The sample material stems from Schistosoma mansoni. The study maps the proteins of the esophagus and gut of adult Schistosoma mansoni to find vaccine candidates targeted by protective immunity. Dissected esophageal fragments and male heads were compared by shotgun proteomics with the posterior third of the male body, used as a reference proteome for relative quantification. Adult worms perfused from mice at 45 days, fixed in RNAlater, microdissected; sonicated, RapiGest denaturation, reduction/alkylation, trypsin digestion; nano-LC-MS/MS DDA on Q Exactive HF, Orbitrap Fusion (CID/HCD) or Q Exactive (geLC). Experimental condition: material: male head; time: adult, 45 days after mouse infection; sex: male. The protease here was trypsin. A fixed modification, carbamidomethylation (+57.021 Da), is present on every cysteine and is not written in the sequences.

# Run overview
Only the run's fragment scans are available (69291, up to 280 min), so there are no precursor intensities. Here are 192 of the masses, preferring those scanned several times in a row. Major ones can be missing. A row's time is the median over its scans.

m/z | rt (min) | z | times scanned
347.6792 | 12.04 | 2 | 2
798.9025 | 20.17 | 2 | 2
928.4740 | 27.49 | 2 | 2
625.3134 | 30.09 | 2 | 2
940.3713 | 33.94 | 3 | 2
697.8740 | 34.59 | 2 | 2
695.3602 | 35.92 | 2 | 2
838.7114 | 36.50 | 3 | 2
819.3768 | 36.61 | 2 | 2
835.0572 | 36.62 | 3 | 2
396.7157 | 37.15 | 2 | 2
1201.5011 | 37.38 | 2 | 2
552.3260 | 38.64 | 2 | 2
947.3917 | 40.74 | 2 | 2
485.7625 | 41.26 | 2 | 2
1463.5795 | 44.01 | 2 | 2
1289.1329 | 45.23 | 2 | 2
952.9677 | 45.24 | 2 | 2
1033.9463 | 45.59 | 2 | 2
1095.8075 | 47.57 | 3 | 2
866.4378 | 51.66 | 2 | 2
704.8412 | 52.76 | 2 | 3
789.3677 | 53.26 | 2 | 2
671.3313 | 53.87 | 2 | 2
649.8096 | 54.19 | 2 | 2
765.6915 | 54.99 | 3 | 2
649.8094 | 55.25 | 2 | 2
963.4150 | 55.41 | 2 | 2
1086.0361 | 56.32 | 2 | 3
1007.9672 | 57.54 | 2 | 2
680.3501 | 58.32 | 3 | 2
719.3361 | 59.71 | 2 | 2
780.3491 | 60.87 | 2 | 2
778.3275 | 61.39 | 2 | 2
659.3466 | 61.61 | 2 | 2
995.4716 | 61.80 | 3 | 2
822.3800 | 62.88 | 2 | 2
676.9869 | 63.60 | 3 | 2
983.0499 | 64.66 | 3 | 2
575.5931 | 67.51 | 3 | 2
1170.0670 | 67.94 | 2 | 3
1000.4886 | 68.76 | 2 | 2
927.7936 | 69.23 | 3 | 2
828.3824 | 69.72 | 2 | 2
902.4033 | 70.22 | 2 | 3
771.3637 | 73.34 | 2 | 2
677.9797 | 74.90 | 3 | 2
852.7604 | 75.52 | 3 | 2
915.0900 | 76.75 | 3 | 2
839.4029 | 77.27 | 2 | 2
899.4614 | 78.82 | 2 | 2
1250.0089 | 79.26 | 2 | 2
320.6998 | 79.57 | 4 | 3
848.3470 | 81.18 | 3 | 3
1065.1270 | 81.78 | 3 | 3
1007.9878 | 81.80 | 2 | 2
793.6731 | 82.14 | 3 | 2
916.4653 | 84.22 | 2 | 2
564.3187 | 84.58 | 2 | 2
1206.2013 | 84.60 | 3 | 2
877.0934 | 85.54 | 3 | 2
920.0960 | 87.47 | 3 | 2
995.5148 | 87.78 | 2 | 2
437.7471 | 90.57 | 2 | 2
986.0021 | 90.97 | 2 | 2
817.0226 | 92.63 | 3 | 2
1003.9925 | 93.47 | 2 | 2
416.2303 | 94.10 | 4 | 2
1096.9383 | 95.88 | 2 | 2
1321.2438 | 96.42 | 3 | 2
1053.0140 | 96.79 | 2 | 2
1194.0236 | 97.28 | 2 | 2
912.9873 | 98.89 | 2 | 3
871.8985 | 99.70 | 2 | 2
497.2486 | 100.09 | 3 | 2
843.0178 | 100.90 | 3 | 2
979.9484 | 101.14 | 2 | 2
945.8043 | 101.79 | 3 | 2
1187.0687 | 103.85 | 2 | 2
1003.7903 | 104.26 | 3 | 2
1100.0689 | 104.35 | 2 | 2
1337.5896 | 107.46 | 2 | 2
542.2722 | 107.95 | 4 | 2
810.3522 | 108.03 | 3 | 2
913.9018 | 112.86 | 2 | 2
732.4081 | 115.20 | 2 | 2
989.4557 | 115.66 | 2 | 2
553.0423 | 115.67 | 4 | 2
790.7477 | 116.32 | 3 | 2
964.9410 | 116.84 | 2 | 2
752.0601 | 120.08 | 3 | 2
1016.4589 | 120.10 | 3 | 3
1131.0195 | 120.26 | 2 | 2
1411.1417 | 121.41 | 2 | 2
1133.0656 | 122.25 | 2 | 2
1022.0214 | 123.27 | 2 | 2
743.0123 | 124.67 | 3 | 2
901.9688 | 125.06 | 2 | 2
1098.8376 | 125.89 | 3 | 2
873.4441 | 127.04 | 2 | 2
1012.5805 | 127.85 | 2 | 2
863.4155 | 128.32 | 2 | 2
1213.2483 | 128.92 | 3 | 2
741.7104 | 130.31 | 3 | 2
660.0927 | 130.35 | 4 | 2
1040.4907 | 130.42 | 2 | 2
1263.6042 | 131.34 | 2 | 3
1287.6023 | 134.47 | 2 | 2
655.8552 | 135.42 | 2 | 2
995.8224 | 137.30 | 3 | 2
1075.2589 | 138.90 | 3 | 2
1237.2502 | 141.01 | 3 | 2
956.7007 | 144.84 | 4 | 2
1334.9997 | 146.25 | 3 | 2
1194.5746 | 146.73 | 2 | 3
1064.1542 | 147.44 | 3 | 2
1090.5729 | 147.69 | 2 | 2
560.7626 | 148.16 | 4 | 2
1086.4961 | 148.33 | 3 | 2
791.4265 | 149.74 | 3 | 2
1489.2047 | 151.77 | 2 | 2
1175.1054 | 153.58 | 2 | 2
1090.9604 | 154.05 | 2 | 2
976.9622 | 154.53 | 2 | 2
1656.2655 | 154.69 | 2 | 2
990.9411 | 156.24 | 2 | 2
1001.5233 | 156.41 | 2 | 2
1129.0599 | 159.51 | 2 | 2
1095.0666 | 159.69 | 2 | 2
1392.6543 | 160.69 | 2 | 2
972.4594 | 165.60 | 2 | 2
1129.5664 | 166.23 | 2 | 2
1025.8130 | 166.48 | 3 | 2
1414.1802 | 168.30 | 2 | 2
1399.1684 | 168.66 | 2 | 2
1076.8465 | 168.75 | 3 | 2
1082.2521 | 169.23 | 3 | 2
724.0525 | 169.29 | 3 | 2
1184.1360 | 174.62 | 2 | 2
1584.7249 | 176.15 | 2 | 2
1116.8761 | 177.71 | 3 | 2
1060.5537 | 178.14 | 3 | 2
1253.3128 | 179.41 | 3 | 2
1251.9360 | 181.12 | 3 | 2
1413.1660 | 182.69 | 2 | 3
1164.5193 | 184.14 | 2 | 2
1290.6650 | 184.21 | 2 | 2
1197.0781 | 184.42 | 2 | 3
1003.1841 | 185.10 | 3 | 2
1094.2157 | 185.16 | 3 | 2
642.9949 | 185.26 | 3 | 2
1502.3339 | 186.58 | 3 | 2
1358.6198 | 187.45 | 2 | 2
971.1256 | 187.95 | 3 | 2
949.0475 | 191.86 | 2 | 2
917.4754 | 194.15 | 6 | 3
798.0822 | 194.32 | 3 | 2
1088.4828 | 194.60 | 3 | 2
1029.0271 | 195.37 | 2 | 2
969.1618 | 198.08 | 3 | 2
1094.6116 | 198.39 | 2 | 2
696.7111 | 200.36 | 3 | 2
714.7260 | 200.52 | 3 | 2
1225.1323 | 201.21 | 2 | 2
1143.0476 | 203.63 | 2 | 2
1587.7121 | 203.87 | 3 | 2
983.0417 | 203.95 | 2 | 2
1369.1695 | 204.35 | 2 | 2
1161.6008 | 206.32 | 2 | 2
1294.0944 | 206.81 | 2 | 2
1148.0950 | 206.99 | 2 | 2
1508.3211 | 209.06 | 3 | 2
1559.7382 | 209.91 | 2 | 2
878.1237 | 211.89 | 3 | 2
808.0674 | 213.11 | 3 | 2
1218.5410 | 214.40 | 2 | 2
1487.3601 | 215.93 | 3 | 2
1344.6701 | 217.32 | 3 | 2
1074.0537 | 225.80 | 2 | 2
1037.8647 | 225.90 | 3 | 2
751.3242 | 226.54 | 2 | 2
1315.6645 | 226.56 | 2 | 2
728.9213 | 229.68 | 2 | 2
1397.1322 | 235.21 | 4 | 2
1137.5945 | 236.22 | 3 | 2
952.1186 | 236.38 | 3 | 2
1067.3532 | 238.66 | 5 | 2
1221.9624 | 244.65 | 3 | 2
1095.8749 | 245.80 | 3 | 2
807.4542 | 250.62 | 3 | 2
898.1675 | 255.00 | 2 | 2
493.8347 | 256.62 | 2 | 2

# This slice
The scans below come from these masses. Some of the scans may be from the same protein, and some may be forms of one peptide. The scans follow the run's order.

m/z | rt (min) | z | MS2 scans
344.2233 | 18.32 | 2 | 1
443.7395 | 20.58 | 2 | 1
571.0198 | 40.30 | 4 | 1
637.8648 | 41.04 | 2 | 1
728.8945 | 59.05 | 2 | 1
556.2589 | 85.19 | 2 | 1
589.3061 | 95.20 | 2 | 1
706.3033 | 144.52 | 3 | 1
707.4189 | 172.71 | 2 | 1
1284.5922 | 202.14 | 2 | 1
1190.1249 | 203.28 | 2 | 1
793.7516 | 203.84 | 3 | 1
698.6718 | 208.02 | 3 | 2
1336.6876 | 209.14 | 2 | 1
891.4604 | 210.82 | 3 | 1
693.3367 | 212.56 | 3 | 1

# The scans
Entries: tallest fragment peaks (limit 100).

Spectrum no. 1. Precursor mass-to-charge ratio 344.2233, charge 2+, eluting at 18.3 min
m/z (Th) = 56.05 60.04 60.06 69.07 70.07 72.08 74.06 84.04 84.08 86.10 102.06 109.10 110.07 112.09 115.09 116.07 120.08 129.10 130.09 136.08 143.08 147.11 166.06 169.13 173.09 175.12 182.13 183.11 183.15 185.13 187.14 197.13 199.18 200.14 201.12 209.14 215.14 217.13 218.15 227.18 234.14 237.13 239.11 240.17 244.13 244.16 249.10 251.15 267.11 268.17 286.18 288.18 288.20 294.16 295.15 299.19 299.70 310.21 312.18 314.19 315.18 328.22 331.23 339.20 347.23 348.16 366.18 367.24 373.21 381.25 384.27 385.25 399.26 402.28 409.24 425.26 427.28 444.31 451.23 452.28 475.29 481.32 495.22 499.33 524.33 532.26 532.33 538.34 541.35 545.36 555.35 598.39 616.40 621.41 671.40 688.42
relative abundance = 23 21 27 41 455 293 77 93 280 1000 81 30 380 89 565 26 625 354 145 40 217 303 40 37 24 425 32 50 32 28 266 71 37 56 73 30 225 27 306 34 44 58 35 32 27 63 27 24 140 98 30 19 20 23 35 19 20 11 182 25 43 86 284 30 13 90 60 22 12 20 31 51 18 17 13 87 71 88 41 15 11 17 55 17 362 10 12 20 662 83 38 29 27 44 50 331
Top candidate: AATILAK
Match probability: 0.50
Other possibilities: AATIIAK (prob. 0.50)
Fragment assignments, taking the likeliest candidate: 74.06 -> T immonium | 84.08 -> K-NH3 immonium | 86.10 -> L/I immonium | 115.09 -> a2 | 129.10 -> y1-H2O | 130.09 -> y1-NH3 | 143.08 -> b2 | 147.11 -> y1 | 200.14 -> y2-H2O | 201.12 -> y2-NH3 | 218.15 -> y2 | 244.13 -> b3 | 268.17 -> int. ATI-H2O | 286.18 -> int. ATI | 299.70 -> y6-H2O++ | 310.21 -> int. TIL-H2O | 328.22 -> int. TIL | 331.23 -> y3 | 339.20 -> b4-H2O | 399.26 -> int. ATIL | 444.31 -> y4 | 452.28 -> b5-H2O | 545.36 -> y5 | 598.39 -> y6-H2O | 616.40 -> y6

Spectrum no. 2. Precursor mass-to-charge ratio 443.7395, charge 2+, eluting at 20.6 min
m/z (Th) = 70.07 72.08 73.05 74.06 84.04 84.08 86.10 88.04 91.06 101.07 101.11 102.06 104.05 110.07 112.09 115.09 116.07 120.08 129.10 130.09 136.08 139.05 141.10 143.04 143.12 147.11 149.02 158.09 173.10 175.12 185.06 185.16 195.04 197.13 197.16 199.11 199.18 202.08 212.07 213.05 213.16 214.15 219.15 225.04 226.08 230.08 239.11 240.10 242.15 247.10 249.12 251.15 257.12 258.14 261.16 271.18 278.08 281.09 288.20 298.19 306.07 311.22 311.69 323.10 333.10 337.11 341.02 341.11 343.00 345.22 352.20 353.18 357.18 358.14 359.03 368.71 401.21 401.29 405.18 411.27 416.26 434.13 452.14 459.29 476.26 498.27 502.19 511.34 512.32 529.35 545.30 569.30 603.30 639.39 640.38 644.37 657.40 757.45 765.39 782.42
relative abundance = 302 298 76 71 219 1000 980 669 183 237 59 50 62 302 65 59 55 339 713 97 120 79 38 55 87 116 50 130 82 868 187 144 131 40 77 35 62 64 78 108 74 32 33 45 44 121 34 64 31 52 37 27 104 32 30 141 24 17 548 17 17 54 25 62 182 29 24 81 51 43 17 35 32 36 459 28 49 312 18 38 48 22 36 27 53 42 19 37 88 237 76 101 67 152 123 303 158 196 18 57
Top candidate: DNQQIIR
Match probability: 0.99
Fragment assignments: 84.04 -> Q-NH3 immonium | 86.10 -> L/I immonium | 88.04 -> a1 | 101.07 -> Q immonium | 112.09 -> R-NH3 immonium | 158.09 -> y1-NH3 | 175.12 -> y1 | 202.08 -> a2 | 212.07 -> b2-H2O | 213.05 -> b2-NH3 | 230.08 -> b2 | 271.18 -> y2-NH3 | 288.20 -> y2 | 341.11 -> b3-NH3 | 358.14 -> b3 | 401.29 -> y3 | 511.34 -> y4-H2O | 512.32 -> y4-NH3 | 529.35 -> y4 | 640.38 -> y5-NH3 | 657.40 -> y5

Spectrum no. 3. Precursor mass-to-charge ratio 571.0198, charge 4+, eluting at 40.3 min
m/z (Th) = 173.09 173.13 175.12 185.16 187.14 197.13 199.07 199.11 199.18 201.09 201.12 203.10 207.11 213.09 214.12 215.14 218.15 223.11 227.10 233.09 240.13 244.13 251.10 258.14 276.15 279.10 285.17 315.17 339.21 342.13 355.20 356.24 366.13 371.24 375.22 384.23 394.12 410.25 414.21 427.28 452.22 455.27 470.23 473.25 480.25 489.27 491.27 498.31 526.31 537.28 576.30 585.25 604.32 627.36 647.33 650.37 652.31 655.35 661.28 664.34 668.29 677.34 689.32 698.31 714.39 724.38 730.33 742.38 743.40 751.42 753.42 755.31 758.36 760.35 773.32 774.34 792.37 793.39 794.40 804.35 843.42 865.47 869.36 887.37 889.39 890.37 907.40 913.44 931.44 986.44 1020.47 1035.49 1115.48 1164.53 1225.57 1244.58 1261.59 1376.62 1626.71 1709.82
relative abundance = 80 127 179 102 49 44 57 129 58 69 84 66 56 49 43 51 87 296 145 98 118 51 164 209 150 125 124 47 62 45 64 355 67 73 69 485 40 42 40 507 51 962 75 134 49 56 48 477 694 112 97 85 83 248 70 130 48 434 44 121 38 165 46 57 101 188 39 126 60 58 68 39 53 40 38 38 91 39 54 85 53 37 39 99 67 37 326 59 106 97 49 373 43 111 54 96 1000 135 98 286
Top candidate: RAGVAAESYDPEKDDTSNVEK
Match probability: 0.99
Fragment assignments: 173.09 -> int. AE-CO | 199.11 -> int. PE-CO | 201.09 -> int. AE | 213.09 -> int. DP | 214.12 -> int. NV | 223.11 -> int. SY-CO | 227.10 -> int. PE | 233.09 -> int. SY-H2O | 244.13 -> int. KD | 251.10 -> int. SY | 258.14 -> y2-H2O | 276.15 -> y2 | 279.10 -> int. YD | 285.17 -> b3 | 342.13 -> int. DPE | 355.20 -> int. PEK | 356.24 -> a4 | 366.13 -> int. SYD | 375.22 -> y3 | 384.23 -> b4 | 427.28 -> a5 | 455.27 -> b5 | 470.23 -> int. DPEK | 489.27 -> y4 | 498.31 -> a6 | 526.31 -> b6 | 576.30 -> y5 | 585.25 -> int. PEKDD | 627.36 -> a7 | 655.35 -> b7 | 677.34 -> y6 | 714.39 -> a8 | 724.38 -> b8-H2O | 742.38 -> b8 | 792.37 -> y7 | 889.39 -> y8-H2O | 890.37 -> y8-NH3 | 907.40 -> y8 | 1020.47 -> b10 | 1035.49 -> y9 | 1164.53 -> y10 | 1261.59 -> y11 | 1376.62 -> y12 | 1626.71 -> y14

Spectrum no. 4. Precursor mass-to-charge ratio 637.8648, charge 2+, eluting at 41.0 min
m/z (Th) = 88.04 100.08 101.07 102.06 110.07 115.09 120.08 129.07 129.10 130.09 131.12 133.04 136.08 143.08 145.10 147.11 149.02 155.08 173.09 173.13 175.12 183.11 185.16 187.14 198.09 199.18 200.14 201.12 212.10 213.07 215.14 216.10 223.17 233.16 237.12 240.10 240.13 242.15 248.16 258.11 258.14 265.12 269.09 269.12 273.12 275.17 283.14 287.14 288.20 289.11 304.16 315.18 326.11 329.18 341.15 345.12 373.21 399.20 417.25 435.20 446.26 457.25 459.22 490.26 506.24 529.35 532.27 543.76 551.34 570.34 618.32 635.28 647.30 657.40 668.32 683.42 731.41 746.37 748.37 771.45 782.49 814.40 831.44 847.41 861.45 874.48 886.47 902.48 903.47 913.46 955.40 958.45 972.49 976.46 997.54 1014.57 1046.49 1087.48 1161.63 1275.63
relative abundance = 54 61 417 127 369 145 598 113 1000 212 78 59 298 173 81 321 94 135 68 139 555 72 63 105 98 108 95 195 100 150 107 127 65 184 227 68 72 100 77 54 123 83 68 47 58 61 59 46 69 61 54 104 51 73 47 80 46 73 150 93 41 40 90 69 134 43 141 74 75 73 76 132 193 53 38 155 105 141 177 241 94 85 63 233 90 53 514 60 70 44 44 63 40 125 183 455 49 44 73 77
Compared with scan 2, this peptide measures about 388.25 Da heavier. Recurring here: scan 2's y1, y2, y4 and y5. Shifted by that mass: that scan's b2 to 618.32 (b5 here).
Top candidate: IFKDNQQIIR
Match probability: 0.99
Fragment assignments: 88.04 -> D immonium | 101.07 -> Q immonium | 120.08 -> F immonium | 175.12 -> y1 | 233.16 -> a2 | 288.20 -> y2 | 529.35 -> y4 | 618.32 -> b5 | 657.40 -> y5 | 771.45 -> y6 | 886.47 -> y7 | 997.54 -> y8-NH3 | 1014.57 -> y8 | 1161.63 -> y9
Probable co-eluting peptide: ATQETVDDLER [z=2] - 173.09 -> b2 | 304.16 -> y2 | 417.25 -> y3 | 532.27 -> y4 | 647.30 -> y5 | 746.37 -> y6 | 847.41 -> y7 | 976.46 -> y8

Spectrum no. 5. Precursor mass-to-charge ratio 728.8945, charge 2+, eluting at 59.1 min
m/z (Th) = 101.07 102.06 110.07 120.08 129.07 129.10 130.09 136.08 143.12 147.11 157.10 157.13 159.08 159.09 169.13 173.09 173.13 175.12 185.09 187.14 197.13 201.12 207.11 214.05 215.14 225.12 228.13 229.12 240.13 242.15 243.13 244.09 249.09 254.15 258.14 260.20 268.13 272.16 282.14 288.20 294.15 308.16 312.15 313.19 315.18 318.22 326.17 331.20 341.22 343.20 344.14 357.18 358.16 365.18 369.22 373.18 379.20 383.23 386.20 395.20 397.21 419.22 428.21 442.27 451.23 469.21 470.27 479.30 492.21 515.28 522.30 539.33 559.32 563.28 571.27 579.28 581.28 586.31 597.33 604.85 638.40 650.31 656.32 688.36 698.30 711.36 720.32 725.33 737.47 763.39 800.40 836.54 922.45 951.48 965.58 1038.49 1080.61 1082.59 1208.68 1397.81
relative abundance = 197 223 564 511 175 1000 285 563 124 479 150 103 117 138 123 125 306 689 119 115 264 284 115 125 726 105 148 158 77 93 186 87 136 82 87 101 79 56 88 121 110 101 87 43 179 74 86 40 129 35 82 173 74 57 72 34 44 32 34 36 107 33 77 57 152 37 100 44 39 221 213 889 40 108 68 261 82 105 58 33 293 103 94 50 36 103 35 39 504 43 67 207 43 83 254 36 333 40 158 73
Top candidate: TM(ox)KDEVVVPPGLR
Match probability: 0.99
Fragment assignments: 102.06 -> E immonium | 175.12 -> y1 | 185.09 -> b2-CH4SO | 249.09 -> b2 | 288.20 -> y2 | 313.19 -> b3-CH4SO | 344.14 -> int. DEV | 442.27 -> y4 | 492.21 -> b4 | 522.30 -> y5-NH3 | 539.33 -> y5 | 604.85 -> y11++ | 638.40 -> y6 | 656.32 -> b6-CH4SO | 720.32 -> b6 | 737.47 -> y7 | 836.54 -> y8 | 965.58 -> y9 | 1080.61 -> y10

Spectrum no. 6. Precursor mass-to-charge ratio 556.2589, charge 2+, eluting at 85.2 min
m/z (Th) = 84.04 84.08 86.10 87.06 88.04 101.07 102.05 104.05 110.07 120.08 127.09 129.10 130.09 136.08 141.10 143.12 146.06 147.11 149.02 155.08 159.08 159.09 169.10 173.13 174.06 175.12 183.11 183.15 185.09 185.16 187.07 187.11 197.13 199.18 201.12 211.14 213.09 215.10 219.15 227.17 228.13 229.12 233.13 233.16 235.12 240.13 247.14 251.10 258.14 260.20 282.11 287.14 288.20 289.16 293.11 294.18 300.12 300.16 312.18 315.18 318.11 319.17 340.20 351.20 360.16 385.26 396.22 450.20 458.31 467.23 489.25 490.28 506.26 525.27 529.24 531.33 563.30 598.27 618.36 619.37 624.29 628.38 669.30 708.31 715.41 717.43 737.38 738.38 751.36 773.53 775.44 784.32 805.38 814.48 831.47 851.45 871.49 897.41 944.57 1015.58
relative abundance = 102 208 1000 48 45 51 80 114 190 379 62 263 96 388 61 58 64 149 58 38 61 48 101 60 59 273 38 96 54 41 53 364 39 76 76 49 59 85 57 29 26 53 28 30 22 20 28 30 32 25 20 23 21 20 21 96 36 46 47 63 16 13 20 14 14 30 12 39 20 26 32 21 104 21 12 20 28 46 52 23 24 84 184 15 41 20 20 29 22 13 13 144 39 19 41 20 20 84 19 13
Top candidate: DVIDAMYER
Match probability: 0.99
Fragment assignments: 84.04 -> E-H2O immonium | 86.10 -> L/I immonium | 88.04 -> a1 | 102.05 -> E immonium | 104.05 -> M immonium | 136.08 -> Y immonium | 175.12 -> y1 | 187.11 -> a2 | 215.10 -> b2 | 287.14 -> y2-NH3 | 300.16 -> int. IDA | 318.11 -> int. DAM | 467.23 -> y3 | 598.27 -> y4 | 669.30 -> y5 | 784.32 -> y6 | 897.41 -> y7

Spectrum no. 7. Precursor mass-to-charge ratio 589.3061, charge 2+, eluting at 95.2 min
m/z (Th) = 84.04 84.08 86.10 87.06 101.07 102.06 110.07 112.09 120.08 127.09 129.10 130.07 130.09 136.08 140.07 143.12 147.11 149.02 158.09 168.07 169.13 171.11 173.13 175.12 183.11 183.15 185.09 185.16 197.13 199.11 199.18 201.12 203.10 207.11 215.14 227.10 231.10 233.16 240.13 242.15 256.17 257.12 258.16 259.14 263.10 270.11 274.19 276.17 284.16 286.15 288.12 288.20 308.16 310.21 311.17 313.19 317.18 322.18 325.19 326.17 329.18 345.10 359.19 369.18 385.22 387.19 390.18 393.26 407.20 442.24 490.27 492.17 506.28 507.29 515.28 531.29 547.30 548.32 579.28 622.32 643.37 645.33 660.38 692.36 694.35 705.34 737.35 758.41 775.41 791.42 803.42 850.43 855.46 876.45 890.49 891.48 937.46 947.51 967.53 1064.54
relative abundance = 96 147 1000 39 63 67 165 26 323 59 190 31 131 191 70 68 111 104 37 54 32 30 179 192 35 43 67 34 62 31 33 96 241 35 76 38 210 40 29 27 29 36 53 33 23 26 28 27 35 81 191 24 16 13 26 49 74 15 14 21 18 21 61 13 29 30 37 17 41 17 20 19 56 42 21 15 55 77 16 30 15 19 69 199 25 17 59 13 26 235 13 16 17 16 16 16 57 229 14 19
Top candidate: TEGVVWVMTR
Match probability: 0.99
Fragment assignments: 84.04 -> E-H2O immonium | 102.06 -> E immonium | 112.09 -> R-NH3 immonium | 158.09 -> y1-NH3 | 175.12 -> y1 | 203.10 -> a2 | 231.10 -> b2 | 256.17 -> int. GVV | 259.14 -> y2-NH3 | 270.11 -> b3-H2O | 276.17 -> y2 | 288.12 -> b3 | 359.19 -> a4 | 369.18 -> b4-H2O | 385.22 -> int. VVW | 387.19 -> b4 | 390.18 -> y3-NH3 | 407.20 -> y3 | 442.24 -> int. GVVW | 506.28 -> y4 | 692.36 -> y5 | 791.42 -> y6 | 890.49 -> y7 | 947.51 -> y8

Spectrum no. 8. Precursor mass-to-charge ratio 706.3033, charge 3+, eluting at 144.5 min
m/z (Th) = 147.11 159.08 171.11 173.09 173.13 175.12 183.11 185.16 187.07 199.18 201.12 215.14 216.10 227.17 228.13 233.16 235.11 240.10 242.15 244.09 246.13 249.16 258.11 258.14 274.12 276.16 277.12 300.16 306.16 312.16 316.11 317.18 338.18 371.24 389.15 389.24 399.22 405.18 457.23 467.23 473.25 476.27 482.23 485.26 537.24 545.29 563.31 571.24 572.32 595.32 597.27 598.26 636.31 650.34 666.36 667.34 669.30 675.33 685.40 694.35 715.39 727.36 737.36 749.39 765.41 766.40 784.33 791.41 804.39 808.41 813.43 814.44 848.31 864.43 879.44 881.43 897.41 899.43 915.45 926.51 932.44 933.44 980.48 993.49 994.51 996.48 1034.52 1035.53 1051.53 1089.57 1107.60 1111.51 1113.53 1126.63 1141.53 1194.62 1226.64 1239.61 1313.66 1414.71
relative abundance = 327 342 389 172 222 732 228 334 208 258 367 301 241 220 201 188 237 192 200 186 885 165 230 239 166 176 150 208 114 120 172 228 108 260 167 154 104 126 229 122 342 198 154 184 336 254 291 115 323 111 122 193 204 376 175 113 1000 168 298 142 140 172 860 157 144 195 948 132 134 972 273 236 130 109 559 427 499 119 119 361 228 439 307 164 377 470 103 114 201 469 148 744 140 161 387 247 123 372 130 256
Relative to scan 6, the neutral mass is about 1005.38 Da heavier. Recurring here: scan 6's y1, y3, y4, y5, y6 and y7.
Top candidate: CLDDDQMKDVIDAMYER
Match probability: 0.99
Fragment assignments: 175.12 -> y1 | 246.13 -> a2 | 274.12 -> b2 | 300.16 -> int. IDA | 389.15 -> b3 | 399.22 -> int. VIDA | 467.23 -> y3 | 598.26 -> y4 | 669.30 -> y5 | 784.33 -> y6 | 897.41 -> y7 | 996.48 -> y8 | 1111.51 -> y9 | 1239.61 -> y10
Probable co-eluting peptide: DAEVKPSDIGEIILVGGM(ox)TR [z=3] - 187.07 -> b2 | 316.11 -> b3 | 537.24 -> y5 | 636.31 -> y6 | 727.36 -> b7 | 1141.53 -> b11

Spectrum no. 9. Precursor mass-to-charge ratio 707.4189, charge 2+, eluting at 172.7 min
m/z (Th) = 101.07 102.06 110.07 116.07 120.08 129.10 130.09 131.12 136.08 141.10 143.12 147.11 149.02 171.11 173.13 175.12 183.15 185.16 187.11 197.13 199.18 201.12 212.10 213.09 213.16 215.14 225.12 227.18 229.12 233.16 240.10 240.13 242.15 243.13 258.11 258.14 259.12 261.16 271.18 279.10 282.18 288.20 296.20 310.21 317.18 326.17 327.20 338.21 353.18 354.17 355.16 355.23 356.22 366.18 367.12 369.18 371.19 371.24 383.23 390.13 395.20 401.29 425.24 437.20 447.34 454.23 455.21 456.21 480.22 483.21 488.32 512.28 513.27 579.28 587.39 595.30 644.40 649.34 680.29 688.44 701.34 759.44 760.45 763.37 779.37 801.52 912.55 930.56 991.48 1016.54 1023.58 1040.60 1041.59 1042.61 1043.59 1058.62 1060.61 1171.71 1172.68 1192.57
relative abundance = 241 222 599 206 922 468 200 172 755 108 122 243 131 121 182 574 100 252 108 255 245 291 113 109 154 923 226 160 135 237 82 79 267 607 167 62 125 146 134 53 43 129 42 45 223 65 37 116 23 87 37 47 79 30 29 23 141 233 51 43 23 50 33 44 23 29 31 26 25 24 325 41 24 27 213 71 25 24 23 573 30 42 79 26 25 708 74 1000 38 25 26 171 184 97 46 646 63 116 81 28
Top candidate: ELLQELTVSILR
Match probability: 0.99
Fragment assignments: 102.06 -> a1 | 173.13 -> int. TV-CO | 175.12 -> y1 | 187.11 -> int. VS | 199.18 -> int. LL-CO | 201.12 -> int. TV | 215.14 -> a2 | 225.12 -> b2-H2O | 227.18 -> int. LL | 240.10 -> int. QE-H2O | 242.15 -> int. LQ | 243.13 -> b2 | 258.11 -> int. QE | 271.18 -> y2-NH3 | 288.20 -> y2 | 338.21 -> b3-H2O | 353.18 -> int. LQE-H2O | 355.23 -> int. LLQ | 356.22 -> b3 | 371.19 -> int. LQE | 401.29 -> y3 | 488.32 -> y4 | 587.39 -> y5 | 688.44 -> y6 | 801.52 -> y7 | 912.55 -> y8-H2O | 930.56 -> y8 | 1040.60 -> y9-H2O | 1041.59 -> y9-NH3 | 1058.62 -> y9 | 1171.71 -> y10

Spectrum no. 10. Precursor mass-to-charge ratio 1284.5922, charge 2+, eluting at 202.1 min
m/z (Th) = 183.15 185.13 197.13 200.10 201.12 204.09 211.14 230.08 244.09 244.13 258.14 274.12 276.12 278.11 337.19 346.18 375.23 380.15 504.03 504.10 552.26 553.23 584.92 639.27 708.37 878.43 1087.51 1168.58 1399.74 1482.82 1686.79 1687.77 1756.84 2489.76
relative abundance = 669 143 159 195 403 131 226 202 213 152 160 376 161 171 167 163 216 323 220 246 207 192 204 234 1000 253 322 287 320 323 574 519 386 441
Top candidate: DNQQIIRQGDPGDEM(ox)FFVEEGK
Match probability: 0.50
Fragment assignments: 230.08 -> b2 | 708.37 -> y6 | 1168.58 -> b10

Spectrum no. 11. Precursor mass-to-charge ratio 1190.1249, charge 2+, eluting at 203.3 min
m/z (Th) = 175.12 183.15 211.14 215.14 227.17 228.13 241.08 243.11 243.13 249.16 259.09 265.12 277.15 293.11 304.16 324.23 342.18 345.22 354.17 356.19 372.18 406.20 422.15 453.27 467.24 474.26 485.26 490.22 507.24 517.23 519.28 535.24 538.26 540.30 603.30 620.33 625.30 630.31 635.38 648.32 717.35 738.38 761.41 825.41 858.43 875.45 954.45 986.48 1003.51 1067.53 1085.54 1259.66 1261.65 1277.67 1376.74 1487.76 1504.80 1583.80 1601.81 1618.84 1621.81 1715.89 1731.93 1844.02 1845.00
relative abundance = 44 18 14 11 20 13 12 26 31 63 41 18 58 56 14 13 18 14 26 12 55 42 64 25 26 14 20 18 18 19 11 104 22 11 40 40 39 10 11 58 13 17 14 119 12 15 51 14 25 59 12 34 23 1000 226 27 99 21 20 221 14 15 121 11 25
Top candidate: LYEELLNQVPILESLSAYER
Match probability: 0.99
Fragment assignments: 175.12 -> y1 | 183.15 -> int. PI-CO | 211.14 -> int. PI | 215.14 -> int. EL-CO | 227.17 -> int. LL | 228.13 -> int. LN | 241.08 -> int. EE-H2O | 243.11 -> int. NQ | 243.13 -> int. EL | 249.16 -> a2 | 259.09 -> int. EE | 265.12 -> int. YE-CO | 277.15 -> b2 | 293.11 -> int. YE | 304.16 -> y2 | 324.23 -> int. PIL | 342.18 -> int. NQV | 354.17 -> int. EEL-H2O | 356.19 -> int. LNQ | 372.18 -> int. EEL | 406.20 -> b3 | 422.15 -> int. YEE | 485.26 -> int. EELL | 507.24 -> a4 | 517.23 -> b4-H2O | 535.24 -> b4 | 538.26 -> y4 | 540.30 -> int. PILES | 620.33 -> a5 | 625.30 -> y5 | 630.31 -> b5-H2O | 648.32 -> b5 | 738.38 -> y6 | 761.41 -> b6 | 825.41 -> y7 | 858.43 -> b7-NH3 | 875.45 -> b7 | 954.45 -> y8 | 986.48 -> b8-NH3 | 1003.51 -> b8 | 1067.53 -> y9 | 1085.54 -> b9-NH3 | 1259.66 -> y11-H2O | 1277.67 -> y11 | 1376.74 -> y12 | 1487.76 -> y13-NH3 | 1504.80 -> y13 | 1601.81 -> y14-NH3 | 1618.84 -> y14 | 1731.93 -> y15 | 1845.00 -> y16

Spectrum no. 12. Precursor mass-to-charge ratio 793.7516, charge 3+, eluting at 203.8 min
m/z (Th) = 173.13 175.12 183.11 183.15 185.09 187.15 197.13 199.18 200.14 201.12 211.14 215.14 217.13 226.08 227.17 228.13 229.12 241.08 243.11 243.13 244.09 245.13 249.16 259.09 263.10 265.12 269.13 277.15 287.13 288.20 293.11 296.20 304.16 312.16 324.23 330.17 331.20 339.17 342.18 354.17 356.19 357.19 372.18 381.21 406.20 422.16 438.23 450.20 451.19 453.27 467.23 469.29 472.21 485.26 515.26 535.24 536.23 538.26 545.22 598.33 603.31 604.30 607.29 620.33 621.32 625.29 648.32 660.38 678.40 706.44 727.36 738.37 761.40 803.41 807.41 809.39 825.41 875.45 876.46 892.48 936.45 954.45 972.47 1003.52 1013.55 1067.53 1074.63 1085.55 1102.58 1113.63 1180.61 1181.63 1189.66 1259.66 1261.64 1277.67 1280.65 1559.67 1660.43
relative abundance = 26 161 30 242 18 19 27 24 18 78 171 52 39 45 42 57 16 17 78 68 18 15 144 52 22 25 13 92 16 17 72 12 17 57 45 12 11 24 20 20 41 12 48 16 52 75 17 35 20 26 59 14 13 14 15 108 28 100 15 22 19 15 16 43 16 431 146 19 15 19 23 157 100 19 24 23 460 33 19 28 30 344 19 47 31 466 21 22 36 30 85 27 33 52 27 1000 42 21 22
Same neutral mass as scan 11, in a different charge state. The peaks in common include that scan's y2, y4, y5, y6, y7, y8, y9 and y11.
Top candidate: LYEELLNQVPILESLSAYER
Match probability: 0.99
Fragment assignments: 173.13 -> int. SL-CO | 175.12 -> y1 | 183.11 -> int. SL-H2O | 183.15 -> int. PI-CO | 197.13 -> int. VP | 199.18 -> int. LL-CO | 200.14 -> int. LN-CO | 201.12 -> int. SL | 211.14 -> int. PI | 215.14 -> int. EL-CO | 227.17 -> int. LL | 228.13 -> int. LN | 241.08 -> int. EE-H2O | 243.11 -> int. NQ | 243.13 -> int. EL | 249.16 -> a2 | 259.09 -> int. EE | 265.12 -> int. YE-CO | 277.15 -> b2 | 287.13 -> y2-NH3 | 293.11 -> int. YE | 304.16 -> y2 | 312.16 -> int. LES-H2O | 324.23 -> int. PIL | 330.17 -> int. LES | 342.18 -> int. NQV | 356.19 -> int. LNQ | 372.18 -> int. EEL | 406.20 -> b3 | 422.16 -> int. YEE | 450.20 -> y3-NH3 | 453.27 -> int. PILE | 485.26 -> int. EELL | 535.24 -> b4 | 538.26 -> y4 | 607.29 -> y5-H2O | 620.33 -> a5 | 625.29 -> y5 | 648.32 -> b5 | 738.37 -> y6 | 761.40 -> b6 | 825.41 -> y7 | 875.45 -> b7 | 936.45 -> y8-H2O | 954.45 -> y8 | 1067.53 -> y9 | 1085.55 -> b9-NH3 | 1102.58 -> b9 | 1180.61 -> y10 | 1181.63 -> b10-H2O | 1259.66 -> y11-H2O | 1277.67 -> y11

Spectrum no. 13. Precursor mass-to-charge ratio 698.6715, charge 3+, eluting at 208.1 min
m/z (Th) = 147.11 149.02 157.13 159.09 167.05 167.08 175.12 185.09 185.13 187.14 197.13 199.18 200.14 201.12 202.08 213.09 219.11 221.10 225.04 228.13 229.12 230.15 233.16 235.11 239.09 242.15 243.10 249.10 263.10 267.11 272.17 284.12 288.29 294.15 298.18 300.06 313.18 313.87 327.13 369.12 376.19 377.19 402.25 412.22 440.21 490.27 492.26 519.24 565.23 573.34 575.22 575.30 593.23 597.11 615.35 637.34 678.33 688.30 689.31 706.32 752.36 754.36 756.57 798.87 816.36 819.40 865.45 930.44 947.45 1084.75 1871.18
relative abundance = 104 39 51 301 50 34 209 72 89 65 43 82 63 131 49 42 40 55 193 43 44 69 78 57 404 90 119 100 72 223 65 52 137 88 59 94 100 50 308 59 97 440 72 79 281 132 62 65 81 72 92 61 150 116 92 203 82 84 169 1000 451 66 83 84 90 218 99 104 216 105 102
Top candidate: EHPDNLIQFAIDFLM(ox)M(ox)K
Match probability: 0.99
Fragment assignments: 147.11 -> y1 | 230.15 -> y2-CH4SO | 249.10 -> b2-H2O | 267.11 -> b2 | 294.15 -> y2 | 327.13 -> int. PDN | 376.19 -> int. IDF | 377.19 -> y3-CH4SO | 440.21 -> int. PDNL | 490.27 -> y4-CH4SO | 565.23 -> a5 | 575.22 -> b5-H2O | 593.23 -> b5 | 637.34 -> y5-CH4SO | 688.30 -> b6-H2O | 706.32 -> b6 | 752.36 -> y6-CH4SO | 816.36 -> y6 | 819.40 -> b7 | 865.45 -> y7-CH4SO | 930.44 -> b8-NH3 | 947.45 -> b8

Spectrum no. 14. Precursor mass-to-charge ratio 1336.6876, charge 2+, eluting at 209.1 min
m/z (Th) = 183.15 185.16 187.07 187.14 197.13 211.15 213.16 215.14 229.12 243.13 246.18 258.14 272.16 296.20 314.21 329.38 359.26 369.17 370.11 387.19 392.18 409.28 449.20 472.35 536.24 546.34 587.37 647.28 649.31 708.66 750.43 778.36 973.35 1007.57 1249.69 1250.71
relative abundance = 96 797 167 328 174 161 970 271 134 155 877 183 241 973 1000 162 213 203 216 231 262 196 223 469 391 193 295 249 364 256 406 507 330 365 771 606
Top candidate: VITLGEDGDNFYVIESGIYDIIVK
Match probability: 0.90
Fragment assignments: 185.16 -> a2 | 187.07 -> int. GE | 187.14 -> int. IT-CO | 197.13 -> int. IT-H2O | 213.16 -> b2 | 215.14 -> int. IT | 229.12 -> int. DI | 243.13 -> int. IE | 246.18 -> y2 | 258.14 -> int. SGI | 272.16 -> int. TLG | 296.20 -> b3-H2O | 314.21 -> b3 | 359.26 -> y3 | 392.18 -> int. IYD | 409.28 -> b4-H2O | 472.35 -> y4 | 587.37 -> y5 | 750.43 -> y6 | 1007.57 -> y9 | 1249.69 -> y11

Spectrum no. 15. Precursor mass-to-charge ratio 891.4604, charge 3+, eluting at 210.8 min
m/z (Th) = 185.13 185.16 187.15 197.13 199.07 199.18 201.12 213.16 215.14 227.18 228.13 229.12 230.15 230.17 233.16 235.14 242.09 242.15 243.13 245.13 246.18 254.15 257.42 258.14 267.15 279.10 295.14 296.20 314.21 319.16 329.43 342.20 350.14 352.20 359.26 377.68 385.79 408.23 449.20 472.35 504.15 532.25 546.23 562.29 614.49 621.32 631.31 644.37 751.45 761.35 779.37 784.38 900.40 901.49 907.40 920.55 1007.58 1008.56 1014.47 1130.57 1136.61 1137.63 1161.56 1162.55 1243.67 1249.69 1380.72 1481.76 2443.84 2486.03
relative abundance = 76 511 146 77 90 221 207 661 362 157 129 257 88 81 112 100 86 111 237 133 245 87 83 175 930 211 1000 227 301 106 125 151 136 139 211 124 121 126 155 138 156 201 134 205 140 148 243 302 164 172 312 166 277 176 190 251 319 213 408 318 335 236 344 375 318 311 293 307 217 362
Same neutral mass as scan 14, at another charge, but 2 min later. Recurring here: that scan's b2, b3, y2, y3, y4, y9 and y11.
Top candidate: VITLGEDGDNFYVIESGIYDIIVK
Match probability: 0.90
Fragment assignments: 185.16 -> a2 | 213.16 -> b2 | 246.18 -> y2 | 258.14 -> int. SGI | 296.20 -> b3-H2O | 314.21 -> b3 | 342.20 -> int. VIE | 359.26 -> y3 | 449.20 -> int. GIYD | 472.35 -> y4 | 920.55 -> y8 | 1007.58 -> y9 | 1014.47 -> b10 | 1136.61 -> y10 | 1161.56 -> b11 | 1249.69 -> y11

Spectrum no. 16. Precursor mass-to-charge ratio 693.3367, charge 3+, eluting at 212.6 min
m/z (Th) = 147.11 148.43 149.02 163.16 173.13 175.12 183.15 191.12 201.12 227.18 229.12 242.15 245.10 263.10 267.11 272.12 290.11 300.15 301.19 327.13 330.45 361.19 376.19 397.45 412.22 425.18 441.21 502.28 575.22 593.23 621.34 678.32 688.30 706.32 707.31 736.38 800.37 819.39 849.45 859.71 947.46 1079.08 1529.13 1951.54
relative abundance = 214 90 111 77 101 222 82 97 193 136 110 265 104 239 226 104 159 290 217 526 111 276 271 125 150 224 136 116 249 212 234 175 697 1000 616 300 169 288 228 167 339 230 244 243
Top candidate: EHPDNLIQFAIDFLMM(ox)K
Match probability: 0.45
Other possibilities: EHPDNLIQFAIDFLM(ox)MK (prob. 0.45)
Fragment assignments, taking the likeliest candidate: 147.11 -> y1 | 267.11 -> b2 | 300.15 -> int. AID | 327.13 -> int. PDN | 361.19 -> y3-CH4SO | 376.19 -> int. IDF | 425.18 -> y3 | 575.22 -> b5-H2O | 593.23 -> b5 | 678.32 -> a6 | 688.30 -> b6-H2O | 706.32 -> b6 | 800.37 -> y6 | 819.39 -> b7 | 849.45 -> y7-CH4SO | 947.46 -> b8

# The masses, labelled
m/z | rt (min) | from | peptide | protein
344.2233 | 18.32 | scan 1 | AATILAK (I or L uncertain) | cAMP-dependent protein kinase type II regulatory subunit (G4LV34)
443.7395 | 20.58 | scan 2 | DNQQIIR | cAMP-dependent protein kinase type II regulatory subunit (G4LV34)
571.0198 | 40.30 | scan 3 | RAGVAAESYDPEKDDTSNVEK | cAMP-dependent protein kinase type II regulatory subunit (G4LV34)
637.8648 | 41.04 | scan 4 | IFKDNQQIIR | cAMP-dependent protein kinase type II regulatory subunit (G4LV34)
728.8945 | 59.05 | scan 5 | TM(ox)KDEVVVPPGLR | cAMP-dependent protein kinase type II regulatory subunit (G4LV34)
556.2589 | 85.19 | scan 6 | DVIDAMYER | cAMP-dependent protein kinase type II regulatory subunit (G4LV34)
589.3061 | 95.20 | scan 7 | TEGVVWVMTR | cAMP-dependent protein kinase type II regulatory subunit (G4LV34)
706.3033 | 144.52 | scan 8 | CLDDDQMKDVIDAMYER | cAMP-dependent protein kinase type II regulatory subunit (G4LV34)
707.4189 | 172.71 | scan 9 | ELLQELTVSILR | cAMP-dependent protein kinase type II regulatory subunit (G4LV34)
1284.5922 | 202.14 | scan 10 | DNQQIIRQGDPGDEM(ox)FFVEEGK (only a guess) | cAMP-dependent protein kinase type II regulatory subunit (G4LV34), if the peptide is right
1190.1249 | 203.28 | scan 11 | LYEELLNQVPILESLSAYER | cAMP-dependent protein kinase type II regulatory subunit (G4LV34)
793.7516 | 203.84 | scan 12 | LYEELLNQVPILESLSAYER | cAMP-dependent protein kinase type II regulatory subunit (G4LV34)
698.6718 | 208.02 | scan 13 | EHPDNLIQFAIDFLM(ox)M(ox)K | cAMP-dependent protein kinase type II regulatory subunit (G4LV34)
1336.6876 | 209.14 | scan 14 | VITLGEDGDNFYVIESGIYDIIVK | cAMP-dependent protein kinase type II regulatory subunit (G4LV34)
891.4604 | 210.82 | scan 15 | VITLGEDGDNFYVIESGIYDIIVK | cAMP-dependent protein kinase type II regulatory subunit (G4LV34)
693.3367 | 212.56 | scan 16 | EHPDNLIQFAIDFLMM(ox)K (site uncertain) | cAMP-dependent protein kinase type II regulatory subunit (G4LV34)

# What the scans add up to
- Scans 1, 2, 3, 4, 5, 6, 7, 8, 9, 11, 12, 13, 14, 15 and 16: 12 peptides of cAMP-dependent protein kinase type II regulatory subunit (G4LV34). These scans cover residues 4-45, 77-97, 122-138, 146-169, 198-214, 231-250 and 261-270 of its 378 residues. Scan 10 may belong here too.